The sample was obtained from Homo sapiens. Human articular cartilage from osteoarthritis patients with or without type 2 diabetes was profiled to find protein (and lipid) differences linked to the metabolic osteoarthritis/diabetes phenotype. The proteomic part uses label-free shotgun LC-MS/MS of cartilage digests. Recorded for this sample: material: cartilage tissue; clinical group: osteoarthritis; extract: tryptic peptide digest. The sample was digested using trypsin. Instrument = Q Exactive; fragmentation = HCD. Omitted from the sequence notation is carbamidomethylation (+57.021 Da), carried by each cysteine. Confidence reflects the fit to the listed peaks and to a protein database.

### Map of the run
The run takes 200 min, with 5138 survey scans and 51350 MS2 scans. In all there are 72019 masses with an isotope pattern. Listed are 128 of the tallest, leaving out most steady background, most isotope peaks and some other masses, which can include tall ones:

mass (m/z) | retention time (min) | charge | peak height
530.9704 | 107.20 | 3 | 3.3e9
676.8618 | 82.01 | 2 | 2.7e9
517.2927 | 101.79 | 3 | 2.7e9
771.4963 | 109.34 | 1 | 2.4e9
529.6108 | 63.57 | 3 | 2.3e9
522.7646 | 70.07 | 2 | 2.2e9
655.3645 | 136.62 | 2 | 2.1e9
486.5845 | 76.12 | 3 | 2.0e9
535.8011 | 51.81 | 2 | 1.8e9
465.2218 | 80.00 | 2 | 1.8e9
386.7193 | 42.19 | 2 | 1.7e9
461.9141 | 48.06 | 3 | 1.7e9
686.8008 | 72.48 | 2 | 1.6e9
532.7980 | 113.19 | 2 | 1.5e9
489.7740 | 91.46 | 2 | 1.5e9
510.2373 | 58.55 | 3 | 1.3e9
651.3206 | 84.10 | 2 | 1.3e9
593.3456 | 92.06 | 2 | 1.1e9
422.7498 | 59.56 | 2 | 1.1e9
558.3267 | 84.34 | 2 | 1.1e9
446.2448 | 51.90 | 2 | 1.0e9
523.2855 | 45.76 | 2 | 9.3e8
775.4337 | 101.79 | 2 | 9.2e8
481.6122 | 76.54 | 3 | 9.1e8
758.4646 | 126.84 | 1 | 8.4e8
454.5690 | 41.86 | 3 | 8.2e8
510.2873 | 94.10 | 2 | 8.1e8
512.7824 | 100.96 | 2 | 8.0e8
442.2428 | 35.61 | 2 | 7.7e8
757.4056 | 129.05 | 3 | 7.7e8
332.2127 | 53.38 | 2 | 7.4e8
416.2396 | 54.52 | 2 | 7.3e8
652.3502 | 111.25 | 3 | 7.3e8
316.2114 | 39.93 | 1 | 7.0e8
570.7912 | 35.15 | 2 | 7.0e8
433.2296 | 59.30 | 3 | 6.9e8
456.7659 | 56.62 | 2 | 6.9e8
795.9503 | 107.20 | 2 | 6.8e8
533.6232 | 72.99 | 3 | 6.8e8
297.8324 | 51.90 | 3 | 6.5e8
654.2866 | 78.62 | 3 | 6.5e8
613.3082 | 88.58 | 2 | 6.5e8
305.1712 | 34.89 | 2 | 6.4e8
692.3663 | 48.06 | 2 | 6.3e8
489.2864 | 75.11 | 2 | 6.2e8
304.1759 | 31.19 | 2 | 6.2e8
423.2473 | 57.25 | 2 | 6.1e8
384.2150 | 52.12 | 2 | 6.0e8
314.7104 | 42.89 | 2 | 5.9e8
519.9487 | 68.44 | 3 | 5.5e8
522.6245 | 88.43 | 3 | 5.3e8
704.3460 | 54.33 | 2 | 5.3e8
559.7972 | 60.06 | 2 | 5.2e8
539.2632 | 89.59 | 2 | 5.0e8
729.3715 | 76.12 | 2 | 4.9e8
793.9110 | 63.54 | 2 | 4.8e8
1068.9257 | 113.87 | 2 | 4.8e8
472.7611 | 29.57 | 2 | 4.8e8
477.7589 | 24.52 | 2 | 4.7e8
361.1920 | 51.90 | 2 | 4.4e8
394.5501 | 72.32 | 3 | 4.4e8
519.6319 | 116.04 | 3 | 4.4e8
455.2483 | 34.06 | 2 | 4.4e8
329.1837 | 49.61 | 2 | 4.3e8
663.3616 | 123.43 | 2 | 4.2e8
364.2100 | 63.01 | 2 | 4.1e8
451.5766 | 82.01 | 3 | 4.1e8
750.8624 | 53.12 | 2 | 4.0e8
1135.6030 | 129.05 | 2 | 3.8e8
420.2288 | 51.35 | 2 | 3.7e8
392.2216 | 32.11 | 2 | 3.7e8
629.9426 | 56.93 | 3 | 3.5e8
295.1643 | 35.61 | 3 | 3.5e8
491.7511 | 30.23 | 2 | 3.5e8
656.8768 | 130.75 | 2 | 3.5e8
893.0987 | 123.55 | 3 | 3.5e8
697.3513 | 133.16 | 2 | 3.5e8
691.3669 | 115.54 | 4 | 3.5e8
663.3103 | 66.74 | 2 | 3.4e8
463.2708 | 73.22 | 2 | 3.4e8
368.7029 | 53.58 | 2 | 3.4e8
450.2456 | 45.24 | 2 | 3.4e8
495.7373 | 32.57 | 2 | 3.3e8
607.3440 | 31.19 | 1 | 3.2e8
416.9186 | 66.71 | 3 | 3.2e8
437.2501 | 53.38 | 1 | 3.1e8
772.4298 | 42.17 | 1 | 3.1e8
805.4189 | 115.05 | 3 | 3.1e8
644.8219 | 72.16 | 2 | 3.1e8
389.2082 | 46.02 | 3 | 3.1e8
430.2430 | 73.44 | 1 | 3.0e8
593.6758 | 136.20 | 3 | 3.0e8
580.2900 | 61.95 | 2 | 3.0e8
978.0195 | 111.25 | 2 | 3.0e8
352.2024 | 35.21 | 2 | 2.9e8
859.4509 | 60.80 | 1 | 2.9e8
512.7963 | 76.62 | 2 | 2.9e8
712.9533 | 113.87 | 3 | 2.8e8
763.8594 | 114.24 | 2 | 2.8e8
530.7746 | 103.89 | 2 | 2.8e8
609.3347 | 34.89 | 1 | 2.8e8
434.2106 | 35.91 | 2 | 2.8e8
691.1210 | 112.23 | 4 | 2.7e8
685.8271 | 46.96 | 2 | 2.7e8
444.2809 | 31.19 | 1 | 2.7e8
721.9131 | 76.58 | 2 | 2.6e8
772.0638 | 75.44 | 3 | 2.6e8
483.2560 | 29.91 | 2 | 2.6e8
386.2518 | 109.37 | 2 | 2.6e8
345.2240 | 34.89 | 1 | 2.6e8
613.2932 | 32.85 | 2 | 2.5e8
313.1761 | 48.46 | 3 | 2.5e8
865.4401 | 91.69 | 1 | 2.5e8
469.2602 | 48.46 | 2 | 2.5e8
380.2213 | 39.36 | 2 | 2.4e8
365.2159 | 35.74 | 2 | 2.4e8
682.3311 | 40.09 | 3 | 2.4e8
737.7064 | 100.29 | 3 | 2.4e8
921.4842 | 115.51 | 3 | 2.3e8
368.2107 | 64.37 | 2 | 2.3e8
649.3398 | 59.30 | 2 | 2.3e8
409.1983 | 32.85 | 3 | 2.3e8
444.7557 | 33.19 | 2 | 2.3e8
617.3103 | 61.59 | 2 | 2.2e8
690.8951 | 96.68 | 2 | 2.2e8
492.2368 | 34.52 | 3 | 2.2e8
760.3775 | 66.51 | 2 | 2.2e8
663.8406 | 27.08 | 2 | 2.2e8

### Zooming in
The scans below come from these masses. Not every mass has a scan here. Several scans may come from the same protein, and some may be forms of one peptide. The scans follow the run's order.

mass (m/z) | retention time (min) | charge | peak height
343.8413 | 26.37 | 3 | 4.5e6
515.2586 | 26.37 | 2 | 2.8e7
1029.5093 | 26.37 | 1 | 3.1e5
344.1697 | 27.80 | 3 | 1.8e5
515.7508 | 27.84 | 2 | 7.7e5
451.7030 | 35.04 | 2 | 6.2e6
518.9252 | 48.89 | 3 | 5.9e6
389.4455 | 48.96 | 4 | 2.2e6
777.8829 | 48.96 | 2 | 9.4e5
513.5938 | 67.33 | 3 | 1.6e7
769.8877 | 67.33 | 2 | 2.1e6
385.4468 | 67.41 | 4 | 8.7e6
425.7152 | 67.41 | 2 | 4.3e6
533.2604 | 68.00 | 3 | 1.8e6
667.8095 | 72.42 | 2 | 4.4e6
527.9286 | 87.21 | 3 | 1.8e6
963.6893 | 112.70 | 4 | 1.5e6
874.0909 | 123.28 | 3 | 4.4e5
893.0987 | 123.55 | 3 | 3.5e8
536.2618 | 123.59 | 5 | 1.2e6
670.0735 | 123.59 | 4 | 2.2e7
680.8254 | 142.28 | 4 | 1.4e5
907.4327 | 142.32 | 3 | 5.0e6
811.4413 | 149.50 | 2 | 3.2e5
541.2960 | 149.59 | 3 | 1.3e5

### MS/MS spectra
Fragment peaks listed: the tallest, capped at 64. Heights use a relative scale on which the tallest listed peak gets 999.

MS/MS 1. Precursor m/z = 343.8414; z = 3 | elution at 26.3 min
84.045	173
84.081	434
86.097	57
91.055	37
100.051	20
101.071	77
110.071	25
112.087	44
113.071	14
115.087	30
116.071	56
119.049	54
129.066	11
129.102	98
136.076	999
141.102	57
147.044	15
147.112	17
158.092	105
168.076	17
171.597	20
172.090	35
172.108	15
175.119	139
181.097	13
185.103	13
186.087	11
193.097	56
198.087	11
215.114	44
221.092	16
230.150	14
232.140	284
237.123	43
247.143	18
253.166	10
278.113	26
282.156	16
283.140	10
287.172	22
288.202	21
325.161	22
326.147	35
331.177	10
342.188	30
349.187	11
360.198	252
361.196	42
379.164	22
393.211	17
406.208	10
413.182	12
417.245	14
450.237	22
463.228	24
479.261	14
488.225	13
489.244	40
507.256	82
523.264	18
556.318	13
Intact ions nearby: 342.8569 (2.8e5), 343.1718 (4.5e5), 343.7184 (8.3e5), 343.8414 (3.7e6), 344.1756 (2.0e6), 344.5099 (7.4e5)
Proposed peptides: {"KTYGGYQGR": 0.99}
Protein: Hyaluronan and proteoglycan link protein 1 (HAPLN1, P10915)
Identified fragments: 84.05 imm(Q-17); 84.08 imm(K-17); 101.07 imm(Q); 112.09 imm(R-17); 136.08 imm(Y); 158.09 y1-17; 172.09 y3-17(2+); 175.12 y1; 186.09 internal QG; 193.10 internal YG-28; 215.11 y2-17; 221.09 internal YG; 230.15 b2; 232.14 y2; 278.11 internal YGG; 342.19 y3-18; 360.20 y3; 393.21 b3; 450.24 b4; 479.26 a5; 489.24 b5-18; 507.26 b5; 523.26 y4

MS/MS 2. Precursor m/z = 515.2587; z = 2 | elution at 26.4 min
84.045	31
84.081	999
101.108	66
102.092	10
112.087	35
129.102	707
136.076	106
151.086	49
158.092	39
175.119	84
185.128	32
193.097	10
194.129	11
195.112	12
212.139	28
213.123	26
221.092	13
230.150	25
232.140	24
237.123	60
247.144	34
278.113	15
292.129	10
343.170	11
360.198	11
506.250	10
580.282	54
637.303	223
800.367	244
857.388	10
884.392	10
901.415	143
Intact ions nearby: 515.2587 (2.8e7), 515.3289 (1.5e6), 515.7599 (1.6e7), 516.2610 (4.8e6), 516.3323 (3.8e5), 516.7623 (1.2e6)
The same neutral mass as scan 1, in a different charge state and at about the same time. The peaks in common include that scan's b2, y1, y2 and y3.
Proposed peptides: {"KTYGGYQGR": 0.99}
Protein: Hyaluronan and proteoglycan link protein 1 (HAPLN1, P10915)
Identified fragments: 84.05 imm(Q-17); 84.08 imm(K-17); 101.11 a1; 112.09 imm(R-17); 136.08 imm(Y); 158.09 y1-17; 175.12 y1; 212.14 b2-18; 213.12 b2-17; 230.15 b2; 232.14 y2; 278.11 internal YGG; 343.17 y3-17; 360.20 y3; 506.25 p-18(2+); 580.28 y5; 637.30 y6; 800.37 y7; 884.39 y8-17; 901.42 y8

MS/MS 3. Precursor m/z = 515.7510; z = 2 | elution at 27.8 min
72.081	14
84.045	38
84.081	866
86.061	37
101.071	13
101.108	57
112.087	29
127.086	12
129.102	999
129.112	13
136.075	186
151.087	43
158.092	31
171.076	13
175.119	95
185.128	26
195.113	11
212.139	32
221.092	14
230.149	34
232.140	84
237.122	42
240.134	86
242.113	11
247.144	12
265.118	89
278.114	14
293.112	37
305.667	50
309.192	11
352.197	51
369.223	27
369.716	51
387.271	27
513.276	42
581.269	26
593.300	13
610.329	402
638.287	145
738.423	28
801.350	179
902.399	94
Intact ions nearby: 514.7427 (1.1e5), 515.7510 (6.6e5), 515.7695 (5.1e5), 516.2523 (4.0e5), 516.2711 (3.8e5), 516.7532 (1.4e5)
Compared with scan 2, the neutral mass is about 0.98 Da heavier. The peaks in common include scan 2's b2, y1 and y2. Shifted by that mass: scan 2's y5 to 581.27, y6 to 638.29, y7 to 801.35, y8 to 902.40.
Proposed peptides: {"KTYGGYQ(deam)GR": 0.95}
Protein: Hyaluronan and proteoglycan link protein 1 (HAPLN1, P10915)
Identified fragments: 84.08 imm(K-17); 101.11 a1; 112.09 imm(R-17); 129.11 imm(R); 136.08 imm(Y); 158.09 y1-17; 175.12 y1; 212.14 b2-18; 230.15 b2; 232.14 y2; 278.11 internal YGG; 581.27 y5; 638.29 y6; 801.35 y7; 902.40 y8

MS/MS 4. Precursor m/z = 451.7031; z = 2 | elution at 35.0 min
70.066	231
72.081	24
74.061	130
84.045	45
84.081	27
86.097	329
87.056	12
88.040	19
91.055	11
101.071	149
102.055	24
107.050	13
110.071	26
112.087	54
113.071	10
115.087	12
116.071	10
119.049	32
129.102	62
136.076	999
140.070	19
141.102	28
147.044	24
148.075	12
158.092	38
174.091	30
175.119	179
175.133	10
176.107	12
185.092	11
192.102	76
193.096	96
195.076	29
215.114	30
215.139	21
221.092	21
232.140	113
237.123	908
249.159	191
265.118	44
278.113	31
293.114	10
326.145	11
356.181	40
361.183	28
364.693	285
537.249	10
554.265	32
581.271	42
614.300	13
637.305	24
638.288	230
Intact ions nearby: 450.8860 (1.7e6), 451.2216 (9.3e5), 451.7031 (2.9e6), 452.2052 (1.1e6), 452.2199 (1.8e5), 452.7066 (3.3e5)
Against scan 3, this peptide measures about 128.10 Da lighter. Recurring here: that scan's y1, y2, y5 and y6.
Proposed peptides: {"TYGGYQ(deam)GR": 0.99}
Protein: Hyaluronan and proteoglycan link protein 1 (HAPLN1, P10915)
Identified fragments: 74.06 a1; 112.09 imm(R-17); 136.08 imm(Y); 158.09 y1-17; 175.12 y1; 193.10 internal YG-28; 215.11 y2-17; 221.09 internal YG; 232.14 y2; 237.12 a2; 265.12 b2; 278.11 internal YGG; 293.11 internal YQ(deam); 361.18 y3; 581.27 y5; 638.29 y6

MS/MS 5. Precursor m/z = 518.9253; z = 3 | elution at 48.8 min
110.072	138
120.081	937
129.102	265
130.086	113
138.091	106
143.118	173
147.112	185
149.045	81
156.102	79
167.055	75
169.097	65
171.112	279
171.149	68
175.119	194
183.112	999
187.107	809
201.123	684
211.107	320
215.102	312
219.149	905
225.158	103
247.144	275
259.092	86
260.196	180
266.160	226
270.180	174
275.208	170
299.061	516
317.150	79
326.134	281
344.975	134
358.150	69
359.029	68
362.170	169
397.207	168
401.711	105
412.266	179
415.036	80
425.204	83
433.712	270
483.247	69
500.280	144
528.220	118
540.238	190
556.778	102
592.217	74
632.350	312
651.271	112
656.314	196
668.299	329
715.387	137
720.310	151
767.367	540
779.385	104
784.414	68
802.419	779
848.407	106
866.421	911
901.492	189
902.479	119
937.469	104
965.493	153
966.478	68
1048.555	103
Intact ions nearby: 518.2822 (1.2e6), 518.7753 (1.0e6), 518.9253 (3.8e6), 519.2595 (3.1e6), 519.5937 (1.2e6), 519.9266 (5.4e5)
Proposed peptides: {"EVDVFVSM(ox)GYHKK": 0.99}
Protein: Hyaluronan and proteoglycan link protein 1 (HAPLN1, P10915)
Identified fragments: 110.07 imm(H); 120.08 imm(F); 129.10 y1-18; 130.09 y1-17; 147.11 y1; 201.12 a2; 211.11 b2-18; 275.21 y2; 326.13 b3-18; 358.15 internal GYH; 362.17 internal DVF; 401.71 y7-64(2+); 412.27 y3; 425.20 b4-18; 433.71 y7(2+); 483.25 y8(2+); 556.78 y9(2+); 632.35 y5; 715.39 y6-64; 779.39 y6; 802.42 y7-64; 848.41 y7-18; 866.42 y7; 901.49 y8-64; 965.49 y8; 1048.56 y9-64
Probable second peptide in the scan: VAVVQYSDR (2+), giving 171.11 b2; 175.12 y1; 270.18 b3; 540.24 y4; 668.30 y5; 767.37 y6; 937.47 y8

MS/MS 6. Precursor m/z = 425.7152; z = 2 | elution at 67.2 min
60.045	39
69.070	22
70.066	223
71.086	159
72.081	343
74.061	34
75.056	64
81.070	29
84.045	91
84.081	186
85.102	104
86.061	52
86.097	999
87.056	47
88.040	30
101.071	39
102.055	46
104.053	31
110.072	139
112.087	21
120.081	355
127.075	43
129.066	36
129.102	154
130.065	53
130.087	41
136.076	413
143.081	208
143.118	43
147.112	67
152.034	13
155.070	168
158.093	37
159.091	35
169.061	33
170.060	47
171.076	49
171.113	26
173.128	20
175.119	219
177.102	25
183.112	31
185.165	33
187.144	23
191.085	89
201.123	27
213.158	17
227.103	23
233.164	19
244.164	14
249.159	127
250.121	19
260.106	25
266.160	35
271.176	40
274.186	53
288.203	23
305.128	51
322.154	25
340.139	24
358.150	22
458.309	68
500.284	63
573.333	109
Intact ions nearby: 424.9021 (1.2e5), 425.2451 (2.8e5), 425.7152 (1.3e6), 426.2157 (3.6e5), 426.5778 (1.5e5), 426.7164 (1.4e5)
Proposed peptides: no peptide assigned

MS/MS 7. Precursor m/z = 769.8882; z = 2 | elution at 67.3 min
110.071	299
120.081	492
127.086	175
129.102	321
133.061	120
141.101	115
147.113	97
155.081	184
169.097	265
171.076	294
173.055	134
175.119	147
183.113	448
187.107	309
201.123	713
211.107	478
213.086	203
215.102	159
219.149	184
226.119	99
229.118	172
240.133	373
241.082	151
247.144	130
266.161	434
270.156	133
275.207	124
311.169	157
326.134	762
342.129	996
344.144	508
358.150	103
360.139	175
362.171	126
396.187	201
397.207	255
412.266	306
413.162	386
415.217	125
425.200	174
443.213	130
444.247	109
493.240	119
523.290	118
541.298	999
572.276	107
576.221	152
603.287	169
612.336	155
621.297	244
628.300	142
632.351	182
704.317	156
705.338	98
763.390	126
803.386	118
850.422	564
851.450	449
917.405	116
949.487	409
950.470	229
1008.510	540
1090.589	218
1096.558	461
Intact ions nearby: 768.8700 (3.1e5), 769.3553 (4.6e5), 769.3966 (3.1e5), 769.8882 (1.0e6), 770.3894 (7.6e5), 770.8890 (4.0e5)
Compared with scan 5, the neutral mass is about 15.99 Da lighter. The peaks in common include scan 5's y1, y2, y3 and y5. Moved by the same mass: that scan's y6 to 763.39, y7 to 850.42, y8 to 949.49.
Proposed peptides: {"EVDVFVSMGYHKK": 0.99}
Protein: Hyaluronan and proteoglycan link protein 1 (HAPLN1, P10915)
Identified fragments: 110.07 imm(H); 120.08 imm(F); 129.10 y1-18; 147.11 y1; 201.12 a2; 211.11 b2-18; 229.12 b2; 275.21 y2; 326.13 b3-18; 344.14 b3; 358.15 internal GYH; 362.17 internal DVF; 412.27 y3; 415.22 a4; 425.20 b4-18; 443.21 b4; 572.28 b5-18; 632.35 y5; 763.39 y6; 850.42 y7; 949.49 y8; 1096.56 y9

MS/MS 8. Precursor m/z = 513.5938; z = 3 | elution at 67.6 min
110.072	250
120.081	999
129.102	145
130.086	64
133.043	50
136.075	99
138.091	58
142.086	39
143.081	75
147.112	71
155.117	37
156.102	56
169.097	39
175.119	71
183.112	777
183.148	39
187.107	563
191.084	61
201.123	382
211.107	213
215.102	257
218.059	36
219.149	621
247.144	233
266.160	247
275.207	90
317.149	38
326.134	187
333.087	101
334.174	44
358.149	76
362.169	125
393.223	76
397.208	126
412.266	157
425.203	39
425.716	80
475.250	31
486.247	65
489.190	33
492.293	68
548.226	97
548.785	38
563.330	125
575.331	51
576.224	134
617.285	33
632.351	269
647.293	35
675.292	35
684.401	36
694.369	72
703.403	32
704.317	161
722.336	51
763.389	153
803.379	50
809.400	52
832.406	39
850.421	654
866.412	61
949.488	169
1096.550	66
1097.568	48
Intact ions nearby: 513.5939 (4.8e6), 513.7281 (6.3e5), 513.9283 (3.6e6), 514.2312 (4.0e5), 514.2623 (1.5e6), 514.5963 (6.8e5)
Same neutral mass as scan 7, at another charge and at about the same time. Shared peaks include scan 7's y1, y2, y3, y5, y6, y7, y8 and y9.
Proposed peptides: {"EVDVFVSMGYHKK": 0.99}
Protein: Hyaluronan and proteoglycan link protein 1 (HAPLN1, P10915)
Identified fragments: 110.07 imm(H); 120.08 imm(F); 129.10 y1-18; 130.09 y1-17; 136.08 imm(Y); 147.11 y1; 169.10 internal VS-18; 187.11 internal VS; 201.12 a2; 211.11 b2-18; 215.10 internal VD; 219.15 internal VF-28; 247.14 internal VF; 266.16 internal HK; 275.21 y2; 326.13 b3-18; 334.17 internal FVS; 358.15 internal GYH; 362.17 internal DVF; 412.27 y3; 425.20 b4-18; 425.72 y7(2+); 475.25 y8(2+); 486.25 internal GYHK; 489.19 internal MGYH; 548.79 y9(2+); 575.33 y4; 632.35 y5; 763.39 y6; 832.41 y7-18; 850.42 y7; 949.49 y8; 1096.55 y9

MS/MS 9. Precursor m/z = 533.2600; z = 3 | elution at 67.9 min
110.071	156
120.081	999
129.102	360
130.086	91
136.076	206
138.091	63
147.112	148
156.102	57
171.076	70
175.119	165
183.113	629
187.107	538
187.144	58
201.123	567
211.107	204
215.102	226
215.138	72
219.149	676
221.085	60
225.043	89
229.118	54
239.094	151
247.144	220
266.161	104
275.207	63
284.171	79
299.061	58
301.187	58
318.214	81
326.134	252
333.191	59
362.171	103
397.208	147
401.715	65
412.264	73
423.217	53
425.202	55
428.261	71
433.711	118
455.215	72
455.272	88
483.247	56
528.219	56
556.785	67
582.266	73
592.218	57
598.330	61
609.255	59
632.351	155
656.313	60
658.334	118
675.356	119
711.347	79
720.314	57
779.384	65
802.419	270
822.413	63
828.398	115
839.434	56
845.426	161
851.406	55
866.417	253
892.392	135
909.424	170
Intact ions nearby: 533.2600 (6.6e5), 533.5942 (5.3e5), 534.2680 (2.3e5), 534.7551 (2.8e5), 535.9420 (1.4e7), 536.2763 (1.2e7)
Proposed peptides: unknown

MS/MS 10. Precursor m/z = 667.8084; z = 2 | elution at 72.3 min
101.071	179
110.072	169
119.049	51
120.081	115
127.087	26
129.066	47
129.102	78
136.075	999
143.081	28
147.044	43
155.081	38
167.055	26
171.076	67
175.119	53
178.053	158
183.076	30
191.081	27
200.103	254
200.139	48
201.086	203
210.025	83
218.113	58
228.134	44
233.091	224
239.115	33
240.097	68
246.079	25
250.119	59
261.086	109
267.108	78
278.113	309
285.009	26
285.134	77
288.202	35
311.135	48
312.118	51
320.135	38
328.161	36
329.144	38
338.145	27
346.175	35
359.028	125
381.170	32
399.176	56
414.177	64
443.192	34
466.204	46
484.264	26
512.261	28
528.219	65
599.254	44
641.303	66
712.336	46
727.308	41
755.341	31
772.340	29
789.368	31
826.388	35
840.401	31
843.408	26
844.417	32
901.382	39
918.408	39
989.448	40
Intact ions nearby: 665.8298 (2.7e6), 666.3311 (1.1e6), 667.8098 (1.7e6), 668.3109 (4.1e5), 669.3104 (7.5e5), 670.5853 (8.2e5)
Proposed peptides: {"YNLNFHEAQQA": 0.99}
Protein: Hyaluronan and proteoglycan link protein 1 (HAPLN1, P10915)
Identified fragments: 101.07 imm(Q); 110.07 imm(H); 120.08 imm(F); 136.08 imm(Y); 200.10 y2-18; 200.14 internal NL-28; 201.09 y2-17; 218.11 y2; 228.13 internal NL; 239.12 internal HE-28; 250.12 a2; 261.09 b2-17; 267.11 internal HE; 278.11 b2; 285.13 internal FH; 320.14 internal HEA-18; 328.16 y3-18; 329.14 y3-17; 338.15 internal HEA; 346.18 y3; 399.18 internal NFH; 414.18 internal FHE; 466.20 internal HEAQ; 512.26 internal LNFH; 528.22 internal NFHE; 772.34 b6-17; 789.37 b6; 901.38 b7-17; 918.41 b7; 989.45 b8

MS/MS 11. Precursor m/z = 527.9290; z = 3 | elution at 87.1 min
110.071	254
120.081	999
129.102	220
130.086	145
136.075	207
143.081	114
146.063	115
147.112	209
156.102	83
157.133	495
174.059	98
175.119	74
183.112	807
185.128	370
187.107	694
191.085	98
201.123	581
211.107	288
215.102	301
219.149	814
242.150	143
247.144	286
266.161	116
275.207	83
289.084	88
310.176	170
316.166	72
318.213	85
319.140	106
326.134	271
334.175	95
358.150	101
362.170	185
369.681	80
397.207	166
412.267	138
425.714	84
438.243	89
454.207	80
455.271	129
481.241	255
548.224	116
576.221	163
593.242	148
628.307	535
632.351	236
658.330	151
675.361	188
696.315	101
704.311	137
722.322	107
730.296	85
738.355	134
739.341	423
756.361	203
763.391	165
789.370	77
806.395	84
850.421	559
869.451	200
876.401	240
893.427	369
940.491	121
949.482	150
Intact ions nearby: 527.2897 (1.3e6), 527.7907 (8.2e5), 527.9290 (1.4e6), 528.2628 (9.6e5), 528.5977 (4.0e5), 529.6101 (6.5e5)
Proposed peptides: no peptide assigned

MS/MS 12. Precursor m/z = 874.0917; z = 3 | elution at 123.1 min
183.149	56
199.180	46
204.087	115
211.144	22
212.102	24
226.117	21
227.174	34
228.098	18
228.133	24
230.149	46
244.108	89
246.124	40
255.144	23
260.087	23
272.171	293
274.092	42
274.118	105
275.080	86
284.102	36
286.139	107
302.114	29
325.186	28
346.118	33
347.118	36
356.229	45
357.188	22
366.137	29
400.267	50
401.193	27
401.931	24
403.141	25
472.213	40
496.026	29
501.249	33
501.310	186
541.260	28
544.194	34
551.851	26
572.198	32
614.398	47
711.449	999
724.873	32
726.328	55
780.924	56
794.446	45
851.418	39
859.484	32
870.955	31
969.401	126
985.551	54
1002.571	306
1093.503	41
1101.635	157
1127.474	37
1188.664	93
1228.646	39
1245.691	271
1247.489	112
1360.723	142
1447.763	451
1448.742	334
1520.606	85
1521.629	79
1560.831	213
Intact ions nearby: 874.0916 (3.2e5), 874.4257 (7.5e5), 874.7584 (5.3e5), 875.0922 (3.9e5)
Proposed peptides: {"GLDWCNAGWLSDGSVQYPITKPR": 0.99}
Protein: Hyaluronan and proteoglycan link protein 1 (HAPLN1, P10915)
Identified fragments: 183.15 internal PI-28; 211.14 internal PI; 228.13 internal VQ; 230.15 internal TK; 244.11 internal GW; 255.14 y2-17; 260.09 internal SDG; 272.17 y2; 274.12 internal DW-28; 275.08 internal CN; 286.14 b3; 302.11 internal DW; 346.12 internal CNA; 347.12 internal WC; 356.23 y6(2+); 357.19 internal GWL; 400.27 y3; 403.14 internal CNAG; 472.21 b4; 501.31 y4; 614.40 y5; 711.45 y6; 780.92 y14(2+); 985.55 y8-17; 1002.57 y8; 1101.64 y9; 1188.66 y10; 1228.65 y11-17; 1245.69 y11; 1360.72 y12; 1447.76 y13; 1560.83 y14

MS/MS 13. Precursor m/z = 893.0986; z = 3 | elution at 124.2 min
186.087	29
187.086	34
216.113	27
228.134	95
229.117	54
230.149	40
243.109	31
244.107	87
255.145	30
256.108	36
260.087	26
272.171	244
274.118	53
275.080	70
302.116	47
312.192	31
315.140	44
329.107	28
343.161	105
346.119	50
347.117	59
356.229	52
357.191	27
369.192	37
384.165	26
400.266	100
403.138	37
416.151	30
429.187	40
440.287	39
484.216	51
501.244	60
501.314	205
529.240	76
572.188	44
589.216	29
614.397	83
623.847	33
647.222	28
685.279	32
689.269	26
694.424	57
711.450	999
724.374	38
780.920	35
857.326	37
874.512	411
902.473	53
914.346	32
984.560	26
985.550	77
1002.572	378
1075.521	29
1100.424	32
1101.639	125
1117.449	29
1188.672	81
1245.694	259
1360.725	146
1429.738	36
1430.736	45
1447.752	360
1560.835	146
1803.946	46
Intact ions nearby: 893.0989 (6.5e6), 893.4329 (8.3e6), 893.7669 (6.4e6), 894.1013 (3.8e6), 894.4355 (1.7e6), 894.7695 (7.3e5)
Relative to scan 12, this peptide measures about 57.02 Da heavier. Recurring here: that scan's y8, y9, y10, y11, y12, y13, y14 and y14(2+). Shifted by that mass: that scan's b3 to 343.16 (b4 here), b4 to 529.24 (b5 here).
Proposed peptides: {"GGLDWCNAGWLSDGSVQYPITKPR": 0.99}
Protein: Hyaluronan and proteoglycan link protein 1 (HAPLN1, P10915)
Identified fragments: 186.09 internal NA; 216.11 internal GW-28; 228.13 b3; 229.12 internal LD; 230.15 internal TK; 243.11 internal NAG; 244.11 internal GW; 255.15 y2-17; 260.09 internal SDG; 272.17 y2; 274.12 internal DW-28; 275.08 internal CN; 302.12 internal DW; 312.19 internal PIT; 343.16 b4; 346.12 internal CNA; 347.12 internal WC; 356.23 y6(2+); 357.19 internal GWL; 400.27 y3; 403.14 internal CNAG; 429.19 internal NAGW; 440.29 internal PITK; 501.24 a5; 501.31 y4; 529.24 b5; 614.40 y5; 689.27 b6; 694.42 y6-17; 711.45 y6; 724.37 y13(2+); 780.92 y14(2+); 857.33 b8-17; 874.51 y7; 902.47 y16(2+); 914.35 b9-17; 984.56 y8-18; 985.55 y8-17; 1002.57 y8; 1100.42 b10-17; 1101.64 y9; 1117.45 b10; 1188.67 y10; 1245.69 y11; 1360.73 y12; 1429.74 y13-18; 1430.74 y13-17; 1447.75 y13; 1560.84 y14; 1803.95 y16

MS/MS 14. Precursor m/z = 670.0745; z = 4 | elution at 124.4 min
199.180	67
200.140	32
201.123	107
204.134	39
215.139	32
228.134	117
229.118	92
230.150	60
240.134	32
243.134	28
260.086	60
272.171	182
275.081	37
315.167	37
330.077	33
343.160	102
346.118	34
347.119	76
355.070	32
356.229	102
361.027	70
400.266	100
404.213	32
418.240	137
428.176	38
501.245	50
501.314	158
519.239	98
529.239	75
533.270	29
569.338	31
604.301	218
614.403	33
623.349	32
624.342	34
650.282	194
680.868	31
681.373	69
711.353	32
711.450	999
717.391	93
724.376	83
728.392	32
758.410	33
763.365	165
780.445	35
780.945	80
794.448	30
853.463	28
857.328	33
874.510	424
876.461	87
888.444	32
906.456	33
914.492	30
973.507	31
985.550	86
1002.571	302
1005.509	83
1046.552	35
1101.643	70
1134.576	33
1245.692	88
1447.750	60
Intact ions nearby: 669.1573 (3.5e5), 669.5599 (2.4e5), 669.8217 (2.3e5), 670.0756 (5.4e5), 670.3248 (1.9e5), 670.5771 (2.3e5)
Same neutral mass as scan 13, at another charge and at about the same time. Shared peaks include scan 13's y6, y6(2+), y7, y8, y9, y11, y13 and y13(2+).
Proposed peptides: {"GGLDWCNAGWLSDGSVQYPITKPR": 0.99}
Protein: Hyaluronan and proteoglycan link protein 1 (HAPLN1, P10915)
Identified fragments: 200.14 a3; 201.12 internal LS; 215.14 internal IT; 228.13 b3; 229.12 internal LD; 230.15 internal TK; 260.09 internal SDG; 272.17 y2; 275.08 internal CN; 315.17 a4; 343.16 b4; 346.12 internal CNA; 347.12 internal WC; 356.23 y6(2+); 400.27 y3; 501.25 a5; 501.31 y4; 529.24 b5; 614.40 y5; 623.35 y11(2+); 680.87 y12(2+); 711.45 y6; 724.38 y13(2+); 857.33 b8-17; 874.51 y7; 985.55 y8-17; 1002.57 y8; 1101.64 y9; 1245.69 y11; 1447.75 y13

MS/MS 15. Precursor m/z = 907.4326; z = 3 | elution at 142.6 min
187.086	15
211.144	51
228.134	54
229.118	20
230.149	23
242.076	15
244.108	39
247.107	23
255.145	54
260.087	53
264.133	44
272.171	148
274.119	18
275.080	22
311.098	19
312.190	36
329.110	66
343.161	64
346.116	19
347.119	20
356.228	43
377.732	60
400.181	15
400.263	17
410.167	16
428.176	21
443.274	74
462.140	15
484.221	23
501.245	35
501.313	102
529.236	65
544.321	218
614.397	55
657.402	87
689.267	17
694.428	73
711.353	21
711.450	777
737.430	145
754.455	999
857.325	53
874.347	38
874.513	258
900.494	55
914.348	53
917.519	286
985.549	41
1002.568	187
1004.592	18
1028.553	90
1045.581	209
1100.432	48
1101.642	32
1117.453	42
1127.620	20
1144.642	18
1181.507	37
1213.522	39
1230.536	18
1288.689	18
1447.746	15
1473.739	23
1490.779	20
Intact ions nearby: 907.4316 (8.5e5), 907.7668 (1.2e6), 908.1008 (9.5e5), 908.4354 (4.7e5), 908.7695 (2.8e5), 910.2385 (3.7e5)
Relative to scan 13, this peptide measures about 43.00 Da heavier. Shared peaks include that scan's b3, b4, b5, b6, b10 and y2. Moved by the same mass, divided by the ion's charge: scan 13's y3 to 443.27, y4 to 544.32, y5 to 657.40, y6 to 754.46, y6(2+) to 377.73.
Proposed peptides: {"GGLDWCNAGWLSDGSVQYPITK(carb)PR": 0.90}
Protein: Hyaluronan and proteoglycan link protein 1 (HAPLN1, P10915)
Identified fragments: 211.14 internal PI; 228.13 b3; 229.12 internal LD; 242.08 internal SDG-18; 244.11 internal GW; 255.15 y2-17; 260.09 internal SDG; 272.17 y2; 275.08 internal CN; 312.19 internal PIT; 343.16 b4; 346.12 internal CNA; 347.12 internal WC; 377.73 y6(2+); 443.27 y3; 462.14 internal DWC; 501.25 a5; 529.24 b5; 544.32 y4; 657.40 y5; 689.27 b6; 737.43 y6-17; 754.46 y6; 857.33 b8-17; 874.35 b8; 900.49 y7-17; 914.35 b9-17; 917.52 y7; 1028.55 y8-17; 1045.58 y8; 1100.43 b10-17; 1117.45 b10; 1127.62 y9-17; 1144.64 y9; 1213.52 b11-17; 1230.54 b11; 1288.69 y11; 1473.74 y13-17; 1490.78 y13

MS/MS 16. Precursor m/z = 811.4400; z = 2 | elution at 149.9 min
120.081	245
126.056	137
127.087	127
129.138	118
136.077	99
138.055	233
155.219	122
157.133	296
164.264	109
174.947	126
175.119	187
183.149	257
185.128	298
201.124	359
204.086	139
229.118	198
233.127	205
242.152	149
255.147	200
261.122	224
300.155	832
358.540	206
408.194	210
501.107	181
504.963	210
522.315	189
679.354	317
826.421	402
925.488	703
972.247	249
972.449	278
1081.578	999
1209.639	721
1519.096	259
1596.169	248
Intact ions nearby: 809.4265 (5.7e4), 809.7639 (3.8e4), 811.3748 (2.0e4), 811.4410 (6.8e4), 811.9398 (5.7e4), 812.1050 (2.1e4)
Proposed peptides: {"ALDLQGVVFPYFPR": 0.99}
Protein: Hyaluronan and proteoglycan link protein 1 (HAPLN1, P10915)
Identified fragments: 120.08 imm(F); 136.08 imm(Y); 157.13 a2; 175.12 y1; 185.13 b2; 201.12 internal LD-28; 229.12 internal LD; 233.13 internal PY-28; 242.15 internal LQ; 255.15 y2-17; 261.12 internal PY; 300.16 b3; 408.19 internal FPY; 679.35 y5; 826.42 y6; 925.49 y7; 1081.58 y9; 1209.64 y10

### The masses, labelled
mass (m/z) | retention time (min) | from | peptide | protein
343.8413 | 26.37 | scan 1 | KTYGGYQGR | HAPLN1
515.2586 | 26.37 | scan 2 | KTYGGYQGR | HAPLN1
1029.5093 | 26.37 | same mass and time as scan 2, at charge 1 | KTYGGYQGR | HAPLN1
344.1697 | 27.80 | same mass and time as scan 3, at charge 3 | KTYGGYQ(deam)GR | HAPLN1
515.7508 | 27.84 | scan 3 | KTYGGYQ(deam)GR | HAPLN1
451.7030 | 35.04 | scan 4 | TYGGYQ(deam)GR | HAPLN1
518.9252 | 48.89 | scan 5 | EVDVFVSM(ox)GYHKK | HAPLN1
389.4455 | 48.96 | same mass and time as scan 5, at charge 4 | EVDVFVSM(ox)GYHKK | HAPLN1
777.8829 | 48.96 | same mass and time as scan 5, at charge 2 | EVDVFVSM(ox)GYHKK | HAPLN1
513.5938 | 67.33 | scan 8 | EVDVFVSMGYHKK | HAPLN1
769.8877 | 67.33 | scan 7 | EVDVFVSMGYHKK | HAPLN1
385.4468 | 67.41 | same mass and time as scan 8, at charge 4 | EVDVFVSMGYHKK | HAPLN1
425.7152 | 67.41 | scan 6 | no label | -
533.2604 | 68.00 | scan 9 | no label | -
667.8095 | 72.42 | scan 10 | YNLNFHEAQQA | HAPLN1
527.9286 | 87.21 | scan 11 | no label | -
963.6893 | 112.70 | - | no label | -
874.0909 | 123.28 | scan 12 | GLDWCNAGWLSDGSVQYPITKPR | HAPLN1
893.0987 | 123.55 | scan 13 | GGLDWCNAGWLSDGSVQYPITKPR | HAPLN1
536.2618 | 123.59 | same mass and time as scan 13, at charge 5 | GGLDWCNAGWLSDGSVQYPITKPR | HAPLN1
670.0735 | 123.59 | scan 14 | GGLDWCNAGWLSDGSVQYPITKPR | HAPLN1
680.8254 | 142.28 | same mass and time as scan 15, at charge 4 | GGLDWCNAGWLSDGSVQYPITK(carb)PR | HAPLN1
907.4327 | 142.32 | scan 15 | GGLDWCNAGWLSDGSVQYPITK(carb)PR | HAPLN1
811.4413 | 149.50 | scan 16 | ALDLQGVVFPYFPR | HAPLN1
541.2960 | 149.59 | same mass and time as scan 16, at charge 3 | ALDLQGVVFPYFPR | HAPLN1

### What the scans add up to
- Scans 1, 2, 3, 4, 5, 7, 8, 10, 12, 13, 14, 15 and 16: 7 peptides of Hyaluronan and proteoglycan link protein 1 (HAPLN1, P10915). These scans cover residues 91-111, 153-166, 170-180 and 200-223 of its 354 residues.